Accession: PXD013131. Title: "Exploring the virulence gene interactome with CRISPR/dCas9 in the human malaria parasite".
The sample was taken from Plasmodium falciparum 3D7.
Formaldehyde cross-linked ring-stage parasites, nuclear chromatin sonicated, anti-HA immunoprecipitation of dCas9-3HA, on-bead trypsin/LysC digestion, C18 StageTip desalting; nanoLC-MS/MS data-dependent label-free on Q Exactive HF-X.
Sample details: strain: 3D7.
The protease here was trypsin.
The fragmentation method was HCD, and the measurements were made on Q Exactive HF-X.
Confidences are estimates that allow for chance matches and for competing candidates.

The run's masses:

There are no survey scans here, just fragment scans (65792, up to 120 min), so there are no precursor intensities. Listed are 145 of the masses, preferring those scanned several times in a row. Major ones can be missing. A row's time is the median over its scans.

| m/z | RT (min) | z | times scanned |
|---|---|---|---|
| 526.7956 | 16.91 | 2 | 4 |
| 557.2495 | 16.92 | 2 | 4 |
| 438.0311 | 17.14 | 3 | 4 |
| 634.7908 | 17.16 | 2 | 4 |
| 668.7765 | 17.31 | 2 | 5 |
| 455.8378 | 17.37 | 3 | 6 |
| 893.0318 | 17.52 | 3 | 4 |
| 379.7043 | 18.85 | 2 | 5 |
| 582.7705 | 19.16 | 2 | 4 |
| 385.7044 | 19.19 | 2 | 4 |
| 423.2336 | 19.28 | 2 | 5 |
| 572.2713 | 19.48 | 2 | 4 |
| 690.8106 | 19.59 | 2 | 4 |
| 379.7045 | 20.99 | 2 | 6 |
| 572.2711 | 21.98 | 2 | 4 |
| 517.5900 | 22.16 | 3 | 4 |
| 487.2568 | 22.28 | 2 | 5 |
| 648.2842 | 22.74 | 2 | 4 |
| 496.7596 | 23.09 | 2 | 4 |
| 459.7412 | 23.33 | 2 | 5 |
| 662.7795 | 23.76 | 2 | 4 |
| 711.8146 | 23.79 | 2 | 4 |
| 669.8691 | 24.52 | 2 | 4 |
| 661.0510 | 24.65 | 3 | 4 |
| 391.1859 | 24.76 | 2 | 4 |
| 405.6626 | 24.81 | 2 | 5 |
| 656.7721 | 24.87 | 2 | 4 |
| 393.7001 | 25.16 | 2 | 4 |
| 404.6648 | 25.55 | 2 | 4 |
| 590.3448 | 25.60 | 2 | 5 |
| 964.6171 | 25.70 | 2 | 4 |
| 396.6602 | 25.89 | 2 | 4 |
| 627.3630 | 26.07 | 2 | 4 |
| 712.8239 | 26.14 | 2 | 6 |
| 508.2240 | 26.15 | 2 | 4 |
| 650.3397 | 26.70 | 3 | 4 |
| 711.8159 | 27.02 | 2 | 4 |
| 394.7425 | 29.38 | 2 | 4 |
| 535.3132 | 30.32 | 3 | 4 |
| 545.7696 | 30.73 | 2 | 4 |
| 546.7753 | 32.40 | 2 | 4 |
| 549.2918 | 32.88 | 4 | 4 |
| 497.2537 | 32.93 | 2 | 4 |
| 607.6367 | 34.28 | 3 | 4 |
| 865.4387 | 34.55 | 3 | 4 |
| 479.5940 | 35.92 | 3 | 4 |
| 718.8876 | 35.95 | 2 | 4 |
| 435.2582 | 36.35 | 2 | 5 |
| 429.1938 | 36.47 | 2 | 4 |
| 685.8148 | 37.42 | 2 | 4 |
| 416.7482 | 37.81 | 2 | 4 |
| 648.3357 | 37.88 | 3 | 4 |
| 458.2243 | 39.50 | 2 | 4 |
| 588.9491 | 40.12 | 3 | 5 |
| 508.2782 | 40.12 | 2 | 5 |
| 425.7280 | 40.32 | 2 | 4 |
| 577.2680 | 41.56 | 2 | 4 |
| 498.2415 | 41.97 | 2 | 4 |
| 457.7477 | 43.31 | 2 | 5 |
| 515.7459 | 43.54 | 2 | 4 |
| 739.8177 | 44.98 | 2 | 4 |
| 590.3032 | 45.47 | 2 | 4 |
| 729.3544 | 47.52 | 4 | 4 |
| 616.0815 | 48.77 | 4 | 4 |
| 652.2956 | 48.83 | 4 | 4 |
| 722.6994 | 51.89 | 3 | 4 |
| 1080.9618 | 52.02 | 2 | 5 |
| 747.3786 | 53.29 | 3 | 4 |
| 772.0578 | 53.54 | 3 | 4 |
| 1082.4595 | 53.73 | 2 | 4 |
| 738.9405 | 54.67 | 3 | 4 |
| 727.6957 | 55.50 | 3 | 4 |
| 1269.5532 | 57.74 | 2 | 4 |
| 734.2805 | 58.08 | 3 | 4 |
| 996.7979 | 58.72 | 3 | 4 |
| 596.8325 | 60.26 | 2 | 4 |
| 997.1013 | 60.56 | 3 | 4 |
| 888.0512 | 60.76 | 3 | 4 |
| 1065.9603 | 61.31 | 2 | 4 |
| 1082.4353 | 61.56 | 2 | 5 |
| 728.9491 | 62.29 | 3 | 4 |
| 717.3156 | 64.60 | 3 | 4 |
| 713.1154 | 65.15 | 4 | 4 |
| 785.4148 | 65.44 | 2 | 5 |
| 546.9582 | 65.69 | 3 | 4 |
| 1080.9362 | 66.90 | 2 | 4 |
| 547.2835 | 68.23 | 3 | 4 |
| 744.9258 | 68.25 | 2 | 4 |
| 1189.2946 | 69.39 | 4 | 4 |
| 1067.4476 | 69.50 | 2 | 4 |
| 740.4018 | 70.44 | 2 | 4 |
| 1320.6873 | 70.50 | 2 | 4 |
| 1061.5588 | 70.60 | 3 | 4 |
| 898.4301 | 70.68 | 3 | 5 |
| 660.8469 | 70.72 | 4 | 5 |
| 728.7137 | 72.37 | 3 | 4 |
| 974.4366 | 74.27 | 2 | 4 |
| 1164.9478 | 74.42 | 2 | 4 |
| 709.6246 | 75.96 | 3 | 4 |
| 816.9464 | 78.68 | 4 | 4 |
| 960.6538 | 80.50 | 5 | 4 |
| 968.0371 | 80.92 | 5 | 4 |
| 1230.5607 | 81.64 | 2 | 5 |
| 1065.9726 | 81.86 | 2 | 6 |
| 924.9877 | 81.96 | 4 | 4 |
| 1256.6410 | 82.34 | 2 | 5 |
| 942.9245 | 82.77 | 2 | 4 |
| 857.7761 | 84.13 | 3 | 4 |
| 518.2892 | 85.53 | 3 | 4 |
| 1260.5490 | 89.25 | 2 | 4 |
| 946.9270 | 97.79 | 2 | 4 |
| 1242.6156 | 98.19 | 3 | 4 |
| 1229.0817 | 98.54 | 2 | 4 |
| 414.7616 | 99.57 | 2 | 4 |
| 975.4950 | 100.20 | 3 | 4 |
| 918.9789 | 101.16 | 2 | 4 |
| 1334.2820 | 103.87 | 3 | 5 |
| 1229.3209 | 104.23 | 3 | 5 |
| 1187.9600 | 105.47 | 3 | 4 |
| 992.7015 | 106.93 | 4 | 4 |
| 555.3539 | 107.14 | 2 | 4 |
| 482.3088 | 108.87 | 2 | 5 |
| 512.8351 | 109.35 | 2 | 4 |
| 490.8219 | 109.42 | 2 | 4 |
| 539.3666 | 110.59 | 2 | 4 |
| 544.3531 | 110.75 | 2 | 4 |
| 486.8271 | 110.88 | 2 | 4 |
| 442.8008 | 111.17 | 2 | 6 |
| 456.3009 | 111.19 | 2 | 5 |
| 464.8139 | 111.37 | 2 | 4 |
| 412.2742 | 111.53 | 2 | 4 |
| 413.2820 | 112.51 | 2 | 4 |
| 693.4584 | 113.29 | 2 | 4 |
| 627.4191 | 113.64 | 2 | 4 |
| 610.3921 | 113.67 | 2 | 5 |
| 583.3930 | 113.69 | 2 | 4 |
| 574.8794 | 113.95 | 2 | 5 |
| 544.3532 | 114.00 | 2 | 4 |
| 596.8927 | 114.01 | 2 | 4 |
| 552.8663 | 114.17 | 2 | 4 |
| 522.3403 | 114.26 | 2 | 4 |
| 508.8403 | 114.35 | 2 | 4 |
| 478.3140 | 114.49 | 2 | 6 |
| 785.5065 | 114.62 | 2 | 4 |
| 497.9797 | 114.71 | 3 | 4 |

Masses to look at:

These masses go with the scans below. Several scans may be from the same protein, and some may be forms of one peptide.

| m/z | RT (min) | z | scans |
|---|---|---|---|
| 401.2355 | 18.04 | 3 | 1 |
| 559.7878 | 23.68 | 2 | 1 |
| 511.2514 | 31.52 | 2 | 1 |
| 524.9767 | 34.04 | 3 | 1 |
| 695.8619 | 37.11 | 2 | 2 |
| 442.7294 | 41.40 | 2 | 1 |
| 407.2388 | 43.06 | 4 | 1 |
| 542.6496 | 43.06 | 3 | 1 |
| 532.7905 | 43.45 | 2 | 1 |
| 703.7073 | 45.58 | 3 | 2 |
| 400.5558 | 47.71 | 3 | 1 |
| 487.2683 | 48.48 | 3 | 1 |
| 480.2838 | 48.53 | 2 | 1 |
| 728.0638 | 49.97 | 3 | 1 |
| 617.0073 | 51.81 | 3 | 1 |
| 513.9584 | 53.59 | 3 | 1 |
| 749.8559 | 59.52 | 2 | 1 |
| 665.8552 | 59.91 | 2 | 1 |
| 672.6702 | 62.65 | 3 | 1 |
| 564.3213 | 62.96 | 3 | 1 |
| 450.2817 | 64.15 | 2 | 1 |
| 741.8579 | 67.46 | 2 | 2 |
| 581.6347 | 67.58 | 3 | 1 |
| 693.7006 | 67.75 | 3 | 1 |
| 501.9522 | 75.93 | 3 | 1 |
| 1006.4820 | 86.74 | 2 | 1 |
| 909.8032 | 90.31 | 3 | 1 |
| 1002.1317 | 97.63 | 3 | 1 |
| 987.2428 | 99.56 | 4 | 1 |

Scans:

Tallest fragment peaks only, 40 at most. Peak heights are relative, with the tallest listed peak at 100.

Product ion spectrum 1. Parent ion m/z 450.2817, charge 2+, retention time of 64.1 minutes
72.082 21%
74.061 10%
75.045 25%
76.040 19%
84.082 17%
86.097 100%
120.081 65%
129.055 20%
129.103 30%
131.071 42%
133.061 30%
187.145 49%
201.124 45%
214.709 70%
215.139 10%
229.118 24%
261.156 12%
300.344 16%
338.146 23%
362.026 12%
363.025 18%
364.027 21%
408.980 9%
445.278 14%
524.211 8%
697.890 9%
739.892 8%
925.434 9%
First choice: DLLLAINK, 0.50; or something else, 0.50
Fragment assignments:
- immonium K-17, 84.082
- immonium L/I, 86.097
- y1-18, 129.103
- a2, 201.124
- b2, 229.118
- y2, 261.156
- y4, 445.278

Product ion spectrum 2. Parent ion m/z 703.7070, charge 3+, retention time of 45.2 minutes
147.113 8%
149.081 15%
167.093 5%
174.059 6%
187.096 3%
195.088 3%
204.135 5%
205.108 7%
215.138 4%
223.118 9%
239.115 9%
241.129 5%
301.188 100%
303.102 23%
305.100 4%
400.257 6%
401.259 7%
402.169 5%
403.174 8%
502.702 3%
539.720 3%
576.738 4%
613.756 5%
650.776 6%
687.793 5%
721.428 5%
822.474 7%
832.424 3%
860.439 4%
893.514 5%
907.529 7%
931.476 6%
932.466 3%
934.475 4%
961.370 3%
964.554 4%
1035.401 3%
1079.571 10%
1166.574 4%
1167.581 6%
First choice: none found

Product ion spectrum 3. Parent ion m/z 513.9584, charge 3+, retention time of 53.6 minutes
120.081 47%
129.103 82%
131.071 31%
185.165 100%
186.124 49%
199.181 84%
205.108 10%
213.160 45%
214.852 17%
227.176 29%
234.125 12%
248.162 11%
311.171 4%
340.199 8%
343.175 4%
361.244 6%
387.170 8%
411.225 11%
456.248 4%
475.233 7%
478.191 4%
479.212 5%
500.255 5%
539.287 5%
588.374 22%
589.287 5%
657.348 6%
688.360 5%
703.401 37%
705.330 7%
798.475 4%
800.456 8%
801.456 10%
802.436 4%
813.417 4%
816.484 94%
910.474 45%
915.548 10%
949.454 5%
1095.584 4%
First choice: IIAFGKPSAMIYTK, 0.90
Fragment assignments:
- immonium F, 120.081
- y1-18, 129.103
- a2, 199.181
- b2, 227.176
- y2, 248.162
- internal PSAM, 387.170
- y3, 411.225
- internal PSAMI, 500.255
- y10-18^2+, 539.287
- y12^2+, 657.348
- y7, 813.417
- y8, 910.474
- y10, 1095.584

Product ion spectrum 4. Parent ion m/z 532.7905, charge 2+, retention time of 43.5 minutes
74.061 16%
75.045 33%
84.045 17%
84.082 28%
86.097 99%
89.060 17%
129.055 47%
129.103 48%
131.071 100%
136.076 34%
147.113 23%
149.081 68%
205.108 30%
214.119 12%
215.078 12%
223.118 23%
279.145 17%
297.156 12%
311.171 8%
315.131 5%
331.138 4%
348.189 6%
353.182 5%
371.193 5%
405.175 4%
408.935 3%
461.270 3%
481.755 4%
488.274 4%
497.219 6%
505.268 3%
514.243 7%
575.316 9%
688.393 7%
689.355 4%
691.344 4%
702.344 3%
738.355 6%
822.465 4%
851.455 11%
First choice: VNYLNLSNK, 0.99
Fragment assignments:
- immonium K-17, 84.082
- immonium L/I, 86.097
- y1-18, 129.103
- immonium Y, 136.076
- y1, 147.113
- b2, 214.119
- y3, 348.189
- y4, 461.270
- y5, 575.316
- y6, 688.393
- y7, 851.455

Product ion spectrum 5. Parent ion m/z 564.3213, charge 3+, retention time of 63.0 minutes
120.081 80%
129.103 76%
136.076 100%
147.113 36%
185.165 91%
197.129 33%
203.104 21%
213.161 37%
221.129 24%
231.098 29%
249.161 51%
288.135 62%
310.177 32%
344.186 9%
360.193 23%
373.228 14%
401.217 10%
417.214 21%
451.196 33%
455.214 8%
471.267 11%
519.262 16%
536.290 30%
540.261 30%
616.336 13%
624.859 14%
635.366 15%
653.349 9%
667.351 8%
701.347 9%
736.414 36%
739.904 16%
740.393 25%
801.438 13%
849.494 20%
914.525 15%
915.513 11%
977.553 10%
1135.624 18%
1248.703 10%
First choice: VLTELGTQITNAFRK, 0.99
Fragment assignments:
- immonium F, 120.081
- y1-18, 129.103
- y1, 147.113
- a2, 185.165
- b2, 213.161
- y6-17^2+, 360.193
- y11^2+, 624.859
- y5, 635.366
- y6, 736.414
- y13^2+, 739.904
- y7, 849.494
- y8, 977.553
- y10, 1135.624
- y11, 1248.703

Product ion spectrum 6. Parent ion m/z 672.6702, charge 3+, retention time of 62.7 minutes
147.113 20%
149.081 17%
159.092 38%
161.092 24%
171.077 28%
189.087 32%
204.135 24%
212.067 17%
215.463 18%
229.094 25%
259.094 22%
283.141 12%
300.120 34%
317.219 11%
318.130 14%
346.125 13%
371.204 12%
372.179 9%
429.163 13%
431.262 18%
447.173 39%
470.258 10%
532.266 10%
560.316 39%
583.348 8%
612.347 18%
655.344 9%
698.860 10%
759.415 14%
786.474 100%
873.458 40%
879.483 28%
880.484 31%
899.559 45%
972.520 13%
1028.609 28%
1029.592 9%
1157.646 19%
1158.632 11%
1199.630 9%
First choice: NNAEEMKNLVNFLQSHK, 0.99
Fragment assignments:
- y1, 147.113
- b2-17, 212.067
- b2, 229.094
- y3, 371.204
- y5, 612.347
- y6, 759.415
- y7, 873.458
- y8, 972.520
Likely co-fragmented peptide: TSEEILLENIGK, charge 2, m/z 673.36; its peaks: b2 189.087, y2 204.135, y3 317.219, b3 318.130, y4 431.262, b4 447.173, y7 786.474, y8 899.559, y10 1157.646

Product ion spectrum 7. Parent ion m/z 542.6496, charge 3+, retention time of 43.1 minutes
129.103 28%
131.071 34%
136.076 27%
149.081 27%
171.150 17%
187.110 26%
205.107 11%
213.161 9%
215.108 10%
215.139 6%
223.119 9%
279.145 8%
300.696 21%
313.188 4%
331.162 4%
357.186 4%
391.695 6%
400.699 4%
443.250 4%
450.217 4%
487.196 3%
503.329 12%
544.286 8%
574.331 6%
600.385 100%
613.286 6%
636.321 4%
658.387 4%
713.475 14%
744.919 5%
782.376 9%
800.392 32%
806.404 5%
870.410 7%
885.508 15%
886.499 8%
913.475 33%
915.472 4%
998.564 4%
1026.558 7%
First choice: AERIENSLLPSLKR, 0.90
Fragment assignments:
- y5^2+, 300.696
- b3, 357.186
- b7-18^2+, 391.695
- b7^2+, 400.699
- y4, 503.329
- y5, 600.385
- y6, 713.475
- b7-18, 782.376
- b7, 800.392
- b8, 913.475
- a9, 998.564
- b9, 1026.558

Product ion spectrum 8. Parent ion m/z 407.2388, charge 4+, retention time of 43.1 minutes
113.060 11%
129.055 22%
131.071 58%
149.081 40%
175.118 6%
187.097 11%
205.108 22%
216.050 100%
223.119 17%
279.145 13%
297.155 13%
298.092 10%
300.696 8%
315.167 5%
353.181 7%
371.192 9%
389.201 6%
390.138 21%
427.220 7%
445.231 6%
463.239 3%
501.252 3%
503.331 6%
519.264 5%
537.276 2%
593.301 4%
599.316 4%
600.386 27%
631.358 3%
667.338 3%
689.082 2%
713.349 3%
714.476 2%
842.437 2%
The same neutral mass as scan 7, in a different charge state and at about the same time. Recurring here: that scan's y4, y5 and y5^2+.
First choice: AERIENSLLPSLKR, 0.90
Fragment assignments:
- y1, 175.118
- y5^2+, 300.696
- y4, 503.331
- b5, 599.316
- y5, 600.386
- b6, 713.349

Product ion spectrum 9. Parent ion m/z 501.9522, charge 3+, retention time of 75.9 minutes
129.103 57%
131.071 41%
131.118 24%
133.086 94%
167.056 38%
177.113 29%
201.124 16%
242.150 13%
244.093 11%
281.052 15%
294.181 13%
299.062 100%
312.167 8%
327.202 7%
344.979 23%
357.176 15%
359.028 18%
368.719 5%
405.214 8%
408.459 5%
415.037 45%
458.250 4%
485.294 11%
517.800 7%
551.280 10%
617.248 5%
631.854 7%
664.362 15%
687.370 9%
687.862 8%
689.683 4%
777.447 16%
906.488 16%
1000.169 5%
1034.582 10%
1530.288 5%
First choice: LQDIKELLEQFK, 0.99
Fragment assignments:
- y1-18, 129.103
- b2, 242.150
- y2, 294.181
- b3, 357.176
- y3-17, 405.214
- y8^2+, 517.800
- y4, 551.280
- y10^2+, 631.854
- y5, 664.362
- y11-17^2+, 687.370
- y6, 777.447
- y7, 906.488
- y8, 1034.582

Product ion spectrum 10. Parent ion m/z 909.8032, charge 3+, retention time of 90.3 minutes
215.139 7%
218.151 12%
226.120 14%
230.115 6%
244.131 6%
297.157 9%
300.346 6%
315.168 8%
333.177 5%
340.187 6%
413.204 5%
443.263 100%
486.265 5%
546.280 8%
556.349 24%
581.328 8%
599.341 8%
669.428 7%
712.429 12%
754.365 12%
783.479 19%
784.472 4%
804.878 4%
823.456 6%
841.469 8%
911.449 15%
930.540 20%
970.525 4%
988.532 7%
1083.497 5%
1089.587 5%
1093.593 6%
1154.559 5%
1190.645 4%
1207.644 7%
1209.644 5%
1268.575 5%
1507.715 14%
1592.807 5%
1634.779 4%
First choice: EIDKLIEFTTSNENYFNILPQAK, 0.99
Fragment assignments:
- a2, 215.139
- y2, 218.151
- internal PQ, 226.120
- internal DK, 244.131
- internal PQA, 297.157
- y4, 443.263
- b4, 486.265
- y5, 556.349
- b5-18, 581.328
- b5, 599.341
- y6, 669.428
- b6, 712.429
- y7, 783.479
- b7-18, 823.456
- b7, 841.469
- y8, 930.540
- b8-18, 970.525
- b8, 988.532
- b9, 1089.587
- y9, 1093.593
- b10, 1190.645
- y10, 1207.644
- b14, 1634.779

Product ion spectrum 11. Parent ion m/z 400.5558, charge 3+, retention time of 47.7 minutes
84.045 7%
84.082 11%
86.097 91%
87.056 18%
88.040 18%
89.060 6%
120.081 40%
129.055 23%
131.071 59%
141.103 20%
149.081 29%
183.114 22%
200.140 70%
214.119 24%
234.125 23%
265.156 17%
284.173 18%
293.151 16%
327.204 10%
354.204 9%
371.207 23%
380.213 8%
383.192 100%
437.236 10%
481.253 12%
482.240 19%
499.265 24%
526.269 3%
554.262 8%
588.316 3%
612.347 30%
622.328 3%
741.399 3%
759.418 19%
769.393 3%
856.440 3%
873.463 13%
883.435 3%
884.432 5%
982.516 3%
Relative to scan 6, the neutral mass is about 816.34 Da lighter. The peaks in common include that scan's y3, y5, y6 and y7.
First choice: NLVNFLQSHK, 0.98
Fragment assignments:
- immonium Q-17, 84.045
- immonium K-17, 84.082
- immonium L/I, 86.097
- a1, 87.056
- immonium F, 120.081
- a2, 200.140
- internal VN, 214.119
- y2, 284.173
- b3, 327.204
- y3, 371.207
- y6^2+, 380.213
- y7^2+, 437.236
- y4-18, 481.253
- y4-17, 482.240
- y4, 499.265
- b5, 588.316
- y5, 612.347
- y6, 759.418
- y7-17, 856.440
- y7, 873.463

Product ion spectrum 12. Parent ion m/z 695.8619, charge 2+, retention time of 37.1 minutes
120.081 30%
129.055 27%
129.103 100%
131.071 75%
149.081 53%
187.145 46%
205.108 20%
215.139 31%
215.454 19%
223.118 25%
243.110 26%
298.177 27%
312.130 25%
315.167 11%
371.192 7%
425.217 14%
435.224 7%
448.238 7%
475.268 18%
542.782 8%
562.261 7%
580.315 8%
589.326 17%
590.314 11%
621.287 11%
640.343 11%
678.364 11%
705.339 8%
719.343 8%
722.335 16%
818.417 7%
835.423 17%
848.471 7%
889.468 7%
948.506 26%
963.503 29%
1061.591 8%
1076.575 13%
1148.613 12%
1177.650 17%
First choice: NQSIIITGESGSGK, 0.99
Fragment assignments:
- y1-18, 129.103
- b2, 243.110
- b3-18, 312.130
- b4-18, 425.217
- y5, 435.224
- y7, 621.287
- y8, 722.335
- y9, 835.423
- y10, 948.506
- y11, 1061.591
- y12, 1148.613

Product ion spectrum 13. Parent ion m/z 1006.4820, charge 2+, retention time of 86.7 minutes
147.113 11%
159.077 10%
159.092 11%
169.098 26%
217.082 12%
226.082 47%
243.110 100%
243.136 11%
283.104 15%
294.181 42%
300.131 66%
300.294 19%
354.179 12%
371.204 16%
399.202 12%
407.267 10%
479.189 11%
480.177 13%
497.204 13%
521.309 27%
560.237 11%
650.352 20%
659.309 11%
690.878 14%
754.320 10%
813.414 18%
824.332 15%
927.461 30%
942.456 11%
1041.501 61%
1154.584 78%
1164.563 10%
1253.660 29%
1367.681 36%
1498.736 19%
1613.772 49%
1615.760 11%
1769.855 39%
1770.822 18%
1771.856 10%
First choice: NQGVDMNVLNNYENLFK, 0.99
Fragment assignments:
- y1, 147.113
- b2-17, 226.082
- b2, 243.110
- b3-17, 283.104
- y2, 294.181
- b3, 300.131
- a4, 371.204
- b4, 399.202
- y3, 407.267
- b5-17, 497.204
- y4, 521.309
- y5, 650.352
- y6, 813.414
- y7, 927.461
- y8, 1041.501
- y9, 1154.584
- y10, 1253.660
- y11, 1367.681
- y12, 1498.736
- y13, 1613.772
- y15, 1769.855

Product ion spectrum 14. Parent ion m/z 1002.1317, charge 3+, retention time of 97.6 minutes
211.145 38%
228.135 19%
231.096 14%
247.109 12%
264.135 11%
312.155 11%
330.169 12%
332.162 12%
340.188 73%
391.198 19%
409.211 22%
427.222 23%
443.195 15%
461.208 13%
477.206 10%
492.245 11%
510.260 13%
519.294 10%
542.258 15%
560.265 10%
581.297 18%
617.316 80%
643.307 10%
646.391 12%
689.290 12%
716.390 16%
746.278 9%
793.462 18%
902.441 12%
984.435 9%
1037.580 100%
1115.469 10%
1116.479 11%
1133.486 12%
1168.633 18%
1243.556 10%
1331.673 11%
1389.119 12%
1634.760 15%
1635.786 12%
First choice: NLYEDVYSEEKGDMYMPFFTVLGTR, 0.90
Fragment assignments:
- b2, 228.135
- b3, 391.198
- y9^2+, 519.294
- y6, 646.391
- y7, 793.462
- b8, 984.435
- y9, 1037.580
- y10, 1168.633
- y11, 1331.673
- y23^2+, 1389.119
- y14, 1634.760

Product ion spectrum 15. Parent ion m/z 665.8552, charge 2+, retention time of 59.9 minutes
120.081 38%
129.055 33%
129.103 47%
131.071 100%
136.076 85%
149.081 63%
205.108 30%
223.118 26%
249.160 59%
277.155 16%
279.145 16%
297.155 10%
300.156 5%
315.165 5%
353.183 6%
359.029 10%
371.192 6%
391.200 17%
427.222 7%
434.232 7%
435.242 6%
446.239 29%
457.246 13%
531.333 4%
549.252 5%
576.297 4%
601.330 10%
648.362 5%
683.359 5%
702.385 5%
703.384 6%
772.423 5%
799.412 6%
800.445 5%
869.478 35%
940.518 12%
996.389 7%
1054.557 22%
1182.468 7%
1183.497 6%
First choice: LYNAPTTIYFK, 0.99
Fragment assignments:
- immonium F, 120.081
- y1-18, 129.103
- immonium Y, 136.076
- a2, 249.160
- b2, 277.155
- internal PTT, 300.156
- internal APTT, 371.192
- b3, 391.200
- y7^2+, 435.242
- y3, 457.246
- y6, 772.423
- y7, 869.478
- y8, 940.518
- y9, 1054.557

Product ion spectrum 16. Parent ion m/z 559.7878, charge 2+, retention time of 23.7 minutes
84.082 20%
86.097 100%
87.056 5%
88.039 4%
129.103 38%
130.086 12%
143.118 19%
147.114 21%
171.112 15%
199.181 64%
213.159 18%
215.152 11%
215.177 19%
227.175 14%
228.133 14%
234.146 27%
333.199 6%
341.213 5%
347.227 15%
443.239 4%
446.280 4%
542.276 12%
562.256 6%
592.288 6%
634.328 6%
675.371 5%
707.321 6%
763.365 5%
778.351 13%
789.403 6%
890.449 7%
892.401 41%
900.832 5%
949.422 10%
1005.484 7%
First choice: IINADTDQTK, 0.99
Fragment assignments:
- immonium K-17, 84.082
- immonium L/I, 86.097
- immonium N, 87.056
- immonium D, 88.039
- y1-18, 129.103
- y1-17, 130.086
- y1, 147.114
- a2, 199.181
- b2, 227.175
- internal IN, 228.133
- b3, 341.213
- y5, 592.288
- y6, 707.321
- y7, 778.351
- y8, 892.401
- y9, 1005.484

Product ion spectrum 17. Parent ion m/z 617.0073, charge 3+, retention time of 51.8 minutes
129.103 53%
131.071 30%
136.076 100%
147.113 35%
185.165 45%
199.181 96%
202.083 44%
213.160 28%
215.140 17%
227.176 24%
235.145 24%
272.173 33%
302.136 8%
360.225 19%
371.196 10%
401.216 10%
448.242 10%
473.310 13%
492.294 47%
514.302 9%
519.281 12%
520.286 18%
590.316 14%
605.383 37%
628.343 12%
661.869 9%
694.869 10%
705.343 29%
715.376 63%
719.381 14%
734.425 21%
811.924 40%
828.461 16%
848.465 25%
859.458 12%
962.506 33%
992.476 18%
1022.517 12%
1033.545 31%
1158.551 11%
First choice: IINADTDQTKYIINVK, 0.90
Fragment assignments:
- y1-18, 129.103
- immonium Y, 136.076
- y1, 147.113
- a2, 199.181
- b2, 227.176
- y3, 360.225
- y4, 473.310
- y11^2+, 661.869
- y12^2+, 719.381
- y14^2+, 811.924
- y15-18^2+, 859.458
Likely co-fragmented peptide: IKDVTTSNYLSNIEPR, charge 3, m/z 617.33; its peaks: y2 272.173, y3 401.216, y4 514.302, y5 628.343, y6 715.376, y7 828.461, b9 1022.517

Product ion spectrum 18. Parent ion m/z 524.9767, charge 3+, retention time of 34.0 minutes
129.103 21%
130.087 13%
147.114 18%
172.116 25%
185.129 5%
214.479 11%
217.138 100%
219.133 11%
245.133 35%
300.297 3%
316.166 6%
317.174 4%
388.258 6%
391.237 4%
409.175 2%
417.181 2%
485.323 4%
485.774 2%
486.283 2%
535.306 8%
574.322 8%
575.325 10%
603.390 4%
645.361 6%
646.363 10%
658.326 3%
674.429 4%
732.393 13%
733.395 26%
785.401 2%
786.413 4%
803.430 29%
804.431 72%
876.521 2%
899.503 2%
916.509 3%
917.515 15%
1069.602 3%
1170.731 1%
First choice: ISRKPDTTAVIIMK, 0.90
Fragment assignments:
- y1-18, 129.103
- y1-17, 130.087
- y1, 147.114
- y3, 391.237
- b4, 485.323
- b9^2+, 485.774
- b10^2+, 535.306
- y5, 603.390
- y6, 674.429
- y8, 876.521
- b8, 899.503
- b10, 1069.602

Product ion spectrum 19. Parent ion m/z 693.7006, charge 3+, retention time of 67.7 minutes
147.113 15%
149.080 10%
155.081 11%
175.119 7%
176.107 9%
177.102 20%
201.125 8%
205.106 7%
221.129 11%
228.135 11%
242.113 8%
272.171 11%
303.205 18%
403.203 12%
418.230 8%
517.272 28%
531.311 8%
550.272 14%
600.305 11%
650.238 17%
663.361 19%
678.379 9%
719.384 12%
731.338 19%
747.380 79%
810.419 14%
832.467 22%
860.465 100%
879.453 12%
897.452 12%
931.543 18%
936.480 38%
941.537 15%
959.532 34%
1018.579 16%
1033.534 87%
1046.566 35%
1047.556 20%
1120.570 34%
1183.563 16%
First choice: NERVTFIVSPGSNFIDGVK, 0.99
Fragment assignments:
- y1, 147.113
- internal PG, 155.081
- internal VT, 201.125
- internal SPG, 242.113
- y3, 303.205
- y4, 418.230
- y10^2+, 517.272
- y5, 531.311
- b5, 600.305
- y6, 678.379
- a6, 719.384
- b6, 747.380
- a7, 832.467
- b7, 860.465
- y8, 879.453
- a8, 931.543
- y9, 936.480
- b8-18, 941.537
- b8, 959.532
- y10, 1033.534
- b9, 1046.566
- y11, 1120.570

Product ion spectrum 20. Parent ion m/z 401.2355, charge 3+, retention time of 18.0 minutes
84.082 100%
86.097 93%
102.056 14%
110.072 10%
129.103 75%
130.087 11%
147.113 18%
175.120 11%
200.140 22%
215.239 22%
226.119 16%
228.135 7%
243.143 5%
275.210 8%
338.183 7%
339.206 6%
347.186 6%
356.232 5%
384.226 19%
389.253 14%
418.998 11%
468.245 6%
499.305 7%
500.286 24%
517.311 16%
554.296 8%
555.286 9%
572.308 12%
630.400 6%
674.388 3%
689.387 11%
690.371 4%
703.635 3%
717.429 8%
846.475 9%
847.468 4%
First choice: KNIESIQNKK, 0.99
Fragment assignments:
- immonium K-17, 84.082
- immonium L/I, 86.097
- immonium E, 102.056
- y1-18, 129.103
- y1-17, 130.087
- y1, 147.113
- internal NI-28, 200.140
- b2-17, 226.119
- internal NI, 228.135
- b2, 243.143
- y2, 275.210
- b3-17, 339.206
- b3, 356.232
- y3, 389.253
- b4-17, 468.245
- y4-18, 499.305
- y4-17, 500.286
- y4, 517.311
- b5-18, 554.296
- b5-17, 555.286
- b5, 572.308
- y5, 630.400
- y6, 717.429
- y7, 846.475

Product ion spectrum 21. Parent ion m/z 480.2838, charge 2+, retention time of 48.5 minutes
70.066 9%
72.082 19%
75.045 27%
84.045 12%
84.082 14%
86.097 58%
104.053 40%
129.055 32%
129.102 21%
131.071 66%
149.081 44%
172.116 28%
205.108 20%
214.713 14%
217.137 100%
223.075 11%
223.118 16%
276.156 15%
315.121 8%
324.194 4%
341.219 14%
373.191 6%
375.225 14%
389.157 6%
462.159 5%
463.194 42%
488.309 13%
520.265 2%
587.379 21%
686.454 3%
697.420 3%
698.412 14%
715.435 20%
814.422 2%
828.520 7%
First choice: MLQVLVEK, 0.99
Fragment assignments:
- immonium V, 72.082
- immonium E-18, 84.045
- immonium K-17, 84.082
- immonium L/I, 86.097
- immonium M, 104.053
- y1-18, 129.102
- a2, 217.137
- y2, 276.156
- internal LQV, 341.219
- b3, 373.191
- y3, 375.225
- y4, 488.309
- y5, 587.379
- y6-18, 697.420
- y6-17, 698.412
- y6, 715.435
- y7, 828.520

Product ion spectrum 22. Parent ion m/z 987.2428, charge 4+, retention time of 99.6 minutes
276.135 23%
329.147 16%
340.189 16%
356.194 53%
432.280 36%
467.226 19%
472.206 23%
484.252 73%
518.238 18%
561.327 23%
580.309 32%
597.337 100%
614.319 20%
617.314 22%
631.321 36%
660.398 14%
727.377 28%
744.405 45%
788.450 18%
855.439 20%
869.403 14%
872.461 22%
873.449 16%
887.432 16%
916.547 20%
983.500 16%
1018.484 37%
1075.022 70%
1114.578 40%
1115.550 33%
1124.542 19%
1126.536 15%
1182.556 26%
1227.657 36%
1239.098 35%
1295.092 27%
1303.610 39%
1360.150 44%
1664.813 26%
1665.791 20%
First choice: NIQQIFQQNILENDVLNQETEEEMEKQVEAITK, 0.99
Fragment assignments:
- internal FQ, 276.135
- internal NDV, 329.147
- b3, 356.194
- y4, 432.280
- b4-17, 467.226
- internal LEND, 472.206
- b4, 484.252
- internal FQQN, 518.238
- y5, 561.327
- b5-17, 580.309
- b5, 597.337
- y6, 660.398
- b6-17, 727.377
- b6, 744.405
- y7, 788.450
- b7-17, 855.439
- y22^3+, 869.403
- b7, 872.461
- y8, 916.547
- b8-17, 983.500
- y17^2+, 1018.484
- y18^2+, 1075.022
- b9, 1114.578
- y19-18^2+, 1115.550
- y19^2+, 1124.542
- b10, 1227.657
- y21^2+, 1239.098
- y22-17^2+, 1295.092
- y22^2+, 1303.610
- y23^2+, 1360.150
- y14, 1664.813

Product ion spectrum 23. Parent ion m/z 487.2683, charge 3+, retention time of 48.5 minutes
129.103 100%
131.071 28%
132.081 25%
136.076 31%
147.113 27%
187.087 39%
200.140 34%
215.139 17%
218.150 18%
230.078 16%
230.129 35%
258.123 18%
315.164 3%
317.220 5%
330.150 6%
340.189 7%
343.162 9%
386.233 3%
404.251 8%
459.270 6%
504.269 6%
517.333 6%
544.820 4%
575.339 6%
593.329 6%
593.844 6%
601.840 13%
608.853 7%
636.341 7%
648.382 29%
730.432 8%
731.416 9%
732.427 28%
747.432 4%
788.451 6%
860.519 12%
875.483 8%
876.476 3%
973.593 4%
First choice: AWNDLKSQLSVAK, 0.99
Fragment assignments:
- y1-18, 129.103
- y1, 147.113
- y2-18, 200.140
- y2, 218.150
- a2, 230.129
- b2, 258.123
- y3, 317.220
- internal NDL, 343.162
- y4, 404.251
- y5, 517.333
- y10^2+, 544.820
- y11-17^2+, 593.329
- y11^2+, 601.840
- y7, 732.427
- y8, 860.519

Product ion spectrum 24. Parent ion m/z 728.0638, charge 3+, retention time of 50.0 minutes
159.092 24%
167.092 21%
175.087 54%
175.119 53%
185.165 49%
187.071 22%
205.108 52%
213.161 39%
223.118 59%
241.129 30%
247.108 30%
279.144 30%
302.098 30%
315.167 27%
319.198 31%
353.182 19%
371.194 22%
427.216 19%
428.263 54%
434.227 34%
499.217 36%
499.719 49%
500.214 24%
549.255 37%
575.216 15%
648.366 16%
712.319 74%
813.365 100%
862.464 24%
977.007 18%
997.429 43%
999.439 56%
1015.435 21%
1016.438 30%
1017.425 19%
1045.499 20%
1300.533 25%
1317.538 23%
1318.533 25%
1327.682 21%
First choice: VLMATNRPDTLDSALVRPGR, 0.60; or something else, 0.40
Fragment assignments:
- y1, 175.119
- a2, 185.165
- b2, 213.161
- y8^2+, 428.263
- y18-17^2+, 977.007
- b12, 1327.682

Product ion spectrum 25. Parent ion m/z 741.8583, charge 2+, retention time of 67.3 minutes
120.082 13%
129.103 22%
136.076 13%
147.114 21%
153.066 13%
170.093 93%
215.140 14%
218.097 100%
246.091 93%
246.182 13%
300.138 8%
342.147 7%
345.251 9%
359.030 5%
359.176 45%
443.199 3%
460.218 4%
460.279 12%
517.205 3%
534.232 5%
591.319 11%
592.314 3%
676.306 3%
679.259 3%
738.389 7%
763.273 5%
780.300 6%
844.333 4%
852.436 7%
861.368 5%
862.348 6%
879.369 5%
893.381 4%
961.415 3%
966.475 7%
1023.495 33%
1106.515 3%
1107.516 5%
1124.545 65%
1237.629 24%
First choice: NMITGNNFMDVVK, 0.99
Fragment assignments:
- immonium F, 120.082
- y1-18, 129.103
- y1, 147.114
- internal IT, 215.140
- a2, 218.097
- b2, 246.091
- y2, 246.182
- b3-17, 342.147
- y3, 345.251
- b3, 359.176
- b4-17, 443.199
- y4, 460.279
- y5, 591.319
- y6, 738.389
- y7, 852.436
- y8, 966.475
- y9, 1023.495
- y10-17, 1107.516
- y10, 1124.545
- y11, 1237.629

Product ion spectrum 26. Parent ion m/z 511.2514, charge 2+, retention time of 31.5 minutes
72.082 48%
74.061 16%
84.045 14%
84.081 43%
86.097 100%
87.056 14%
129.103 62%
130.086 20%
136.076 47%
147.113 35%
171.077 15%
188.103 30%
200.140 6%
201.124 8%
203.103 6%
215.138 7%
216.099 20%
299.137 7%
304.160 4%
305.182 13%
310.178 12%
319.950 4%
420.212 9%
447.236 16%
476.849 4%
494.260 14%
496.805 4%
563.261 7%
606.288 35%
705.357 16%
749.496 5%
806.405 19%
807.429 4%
First choice: NTTVWDSAK, 0.99
Fragment assignments:
- immonium V, 72.082
- immonium T, 74.061
- immonium K-17, 84.081
- a1, 87.056
- y1-18, 129.103
- y1-17, 130.086
- y1, 147.113
- a2, 188.103
- y2-18, 200.140
- y2-17, 201.124
- internal TT, 203.103
- b2, 216.099
- b3-18, 299.137
- y3, 305.182
- y4, 420.212
- y5, 606.288
- y6, 705.357
- y7, 806.405

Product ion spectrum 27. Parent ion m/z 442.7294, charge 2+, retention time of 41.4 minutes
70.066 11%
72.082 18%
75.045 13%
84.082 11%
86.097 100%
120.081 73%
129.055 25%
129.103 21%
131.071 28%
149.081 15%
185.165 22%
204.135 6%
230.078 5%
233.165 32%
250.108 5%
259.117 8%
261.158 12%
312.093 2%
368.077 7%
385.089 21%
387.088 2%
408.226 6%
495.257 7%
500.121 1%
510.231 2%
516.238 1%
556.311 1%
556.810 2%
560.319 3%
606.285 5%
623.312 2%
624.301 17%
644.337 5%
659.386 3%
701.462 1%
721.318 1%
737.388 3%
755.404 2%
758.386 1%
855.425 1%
First choice: FIESFGGK, 0.99
Fragment assignments:
- immonium K-17, 84.082
- immonium L/I, 86.097
- immonium F, 120.081
- y1-18, 129.103
- y2, 204.135
- a2, 233.165
- b2, 261.158
- y4, 408.226
- y5, 495.257
- b5-18, 606.285
- b5, 624.301
- y7, 737.388

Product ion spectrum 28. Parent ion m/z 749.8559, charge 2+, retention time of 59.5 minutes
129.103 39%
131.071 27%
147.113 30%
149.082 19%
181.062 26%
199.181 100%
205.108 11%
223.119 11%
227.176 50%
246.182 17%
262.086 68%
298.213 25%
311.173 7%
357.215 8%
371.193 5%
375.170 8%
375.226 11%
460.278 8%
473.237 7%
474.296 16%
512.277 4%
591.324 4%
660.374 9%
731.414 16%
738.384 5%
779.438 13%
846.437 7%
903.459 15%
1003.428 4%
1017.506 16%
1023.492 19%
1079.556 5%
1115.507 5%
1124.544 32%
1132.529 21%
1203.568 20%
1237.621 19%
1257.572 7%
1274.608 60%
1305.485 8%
Compared with scan 25, the neutral mass is about 16.00 Da heavier. Shared peaks include scan 25's y1, y2, y4, y5, y6, y9, y10 and y11. Shifted by that mass: that scan's b2 to 262.086, b3 to 375.170.
First choice: NM[Oxidation]ITGNNFMDVVK, 0.99
Fragment assignments:
- y1-18, 129.103
- y1, 147.113
- y2, 246.182
- b2, 262.086
- b3-64, 311.173
- b3, 375.170
- y4, 460.278
- y5, 591.324
- y6, 738.384
- y9, 1023.492
- y10, 1124.544
- y11, 1237.621

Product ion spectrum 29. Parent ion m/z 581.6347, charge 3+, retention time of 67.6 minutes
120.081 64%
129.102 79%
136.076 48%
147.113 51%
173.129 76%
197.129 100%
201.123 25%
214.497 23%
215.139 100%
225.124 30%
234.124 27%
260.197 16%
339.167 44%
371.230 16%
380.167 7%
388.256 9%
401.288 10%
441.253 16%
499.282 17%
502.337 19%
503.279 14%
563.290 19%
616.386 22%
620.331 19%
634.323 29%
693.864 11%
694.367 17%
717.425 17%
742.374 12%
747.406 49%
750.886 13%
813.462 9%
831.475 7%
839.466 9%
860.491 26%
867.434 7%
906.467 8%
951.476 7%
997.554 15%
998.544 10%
First choice: ELNFNGAHIIMDQIK, 0.99
Fragment assignments:
- immonium F, 120.081
- y1-18, 129.102
- y1, 147.113
- a2, 215.139
- b2-18, 225.124
- y2, 260.197
- b3-18, 339.167
- y3-17, 371.230
- internal NGAH, 380.167
- y3, 388.256
- y8^2+, 499.282
- y4, 503.279
- y11^2+, 620.331
- y5, 634.323
- y12^2+, 693.864
- y12^2+ isotope, 694.367
- y13-17^2+, 742.374
- y6, 747.406
- y13^2+, 750.886
- y7, 860.491
- y8, 997.554

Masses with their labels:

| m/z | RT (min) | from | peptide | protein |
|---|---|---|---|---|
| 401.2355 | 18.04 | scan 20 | KNIESIQNKK | MSP9 |
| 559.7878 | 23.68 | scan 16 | IINADTDQTK | 26S protease regulatory subunit 7, putative (Q8IEK3) |
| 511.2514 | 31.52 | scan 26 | NTTVWDSAK | 26S proteasome regulatory subunit RPN1, putative (O96153) |
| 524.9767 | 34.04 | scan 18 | ISRKPDTTAVIIMK | 60S ribosomal protein L38 (Q8II62) |
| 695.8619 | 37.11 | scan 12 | NQSIIITGESGSGK | Myosin E, putative (C6KSY1) |
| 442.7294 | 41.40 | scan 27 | FIESFGGK | Hsc70-interacting protein (Q8I3J0) |
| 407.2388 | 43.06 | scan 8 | AERIENSLLPSLKR | 60S ribosomal protein L38 (Q8II62) |
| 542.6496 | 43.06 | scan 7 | AERIENSLLPSLKR | 60S ribosomal protein L38 (Q8II62) |
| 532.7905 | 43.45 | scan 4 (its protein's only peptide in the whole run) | VNYLNLSNK | Vacuolar protein sorting-associated protein 46, putative (Q8I388) (rests on one peptide) |
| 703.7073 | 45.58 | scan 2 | unlabelled | - |
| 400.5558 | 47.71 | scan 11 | NLVNFLQSHK | MSP9 |
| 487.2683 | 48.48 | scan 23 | AWNDLKSQLSVAK | GAP50 |
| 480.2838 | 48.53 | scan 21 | MLQVLVEK | 26S proteasome regulatory subunit RPN1, putative (O96153) |
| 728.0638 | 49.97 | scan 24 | VLMATNRPDTLDSALVRPGR (uncertain) | 26S protease regulatory subunit 7, putative (Q8IEK3), if the peptide is right |
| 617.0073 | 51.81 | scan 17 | IINADTDQTKYIINVK | 26S protease regulatory subunit 7, putative (Q8IEK3) |
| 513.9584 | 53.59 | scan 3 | IIAFGKPSAMIYTK | Hsc70-interacting protein (Q8I3J0) |
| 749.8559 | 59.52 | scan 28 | NM[Oxidation]ITGNNFMDVVK | MSP9 |
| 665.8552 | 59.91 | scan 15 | LYNAPTTIYFK | histone acetyltransferase (Q8IB67) |
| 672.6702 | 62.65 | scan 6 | NNAEEMKNLVNFLQSHK | MSP9 |
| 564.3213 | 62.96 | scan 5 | VLTELGTQITNAFRK | Signal recognition particle 54 kDa protein (Q8IKX4) |
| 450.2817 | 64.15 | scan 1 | DLLLAINK (only a guess) | 26S protease regulatory subunit 7, putative (Q8IEK3), if the peptide is right |
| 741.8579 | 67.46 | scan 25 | NMITGNNFMDVVK | MSP9 |
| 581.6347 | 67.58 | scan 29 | ELNFNGAHIIMDQIK | Aminomethyltransferase, mitochondrial, putative (Q8I6T0) |
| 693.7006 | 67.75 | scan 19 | NERVTFIVSPGSNFIDGVK | GAP50 |
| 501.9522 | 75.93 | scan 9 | LQDIKELLEQFK | Signal recognition particle 54 kDa protein (Q8IKX4) |
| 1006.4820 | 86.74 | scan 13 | NQGVDMNVLNNYENLFK | MSP9 |
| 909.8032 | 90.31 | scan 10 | EIDKLIEFTTSNENYFNILPQAK | 26S proteasome regulatory subunit RPN6 (Q8IM66) |
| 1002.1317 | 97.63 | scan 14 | NLYEDVYSEEKGDMYMPFFTVLGTR | GAP50 |
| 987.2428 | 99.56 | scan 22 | NIQQIFQQNILENDVLNQETEEEMEKQVEAITK | MSP9 |

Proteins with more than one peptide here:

- Scans 3 and 27: 2 peptides of Hsc70-interacting protein (PF3D7_0527500, Q8I3J0). These scans cover residues 35-42 and 156-169 of its 458 residues.
- Scans 5 and 9: 2 peptides of Signal recognition particle 54 kDa protein (PF3D7_1450100, Q8IKX4). These scans cover residues 2-16 and 410-421 of its 500 residues.
- Scans 6, 11, 13, 20, 22, 25 and 28: 6 peptides of Merozoite surface protein 9 (MSP9, Q8I5D2). These scans cover residues 29-45, 109-125, 133-142, 299-311 and 628-660 of its 743 residues.
- Scans 7, 8 and 18: 2 peptides of 60S ribosomal protein L38 (PF3D7_1130100, Q8II62). These scans cover residues 14-27 and 60-73 of its 87 residues.
- Scans 14, 19 and 23: 3 peptides of Glideosome-associated protein 50 (GAP50, Q8I2X3). These scans cover residues 55-73, 82-106 and 198-210 of its 396 residues.
- Scans 16 and 17: 2 peptides of 26S protease regulatory subunit 7, putative (PF3D7_1311500, Q8IEK3). These scans cover residues 88-103 of its 420 residues. Scans 1 and 24 may belong here too.
- Scans 21 and 26: 2 peptides of 26S proteasome regulatory subunit RPN1, putative (PF3D7_0205900, O96153). These scans cover residues 370-378 and 623-630 of its 966 residues.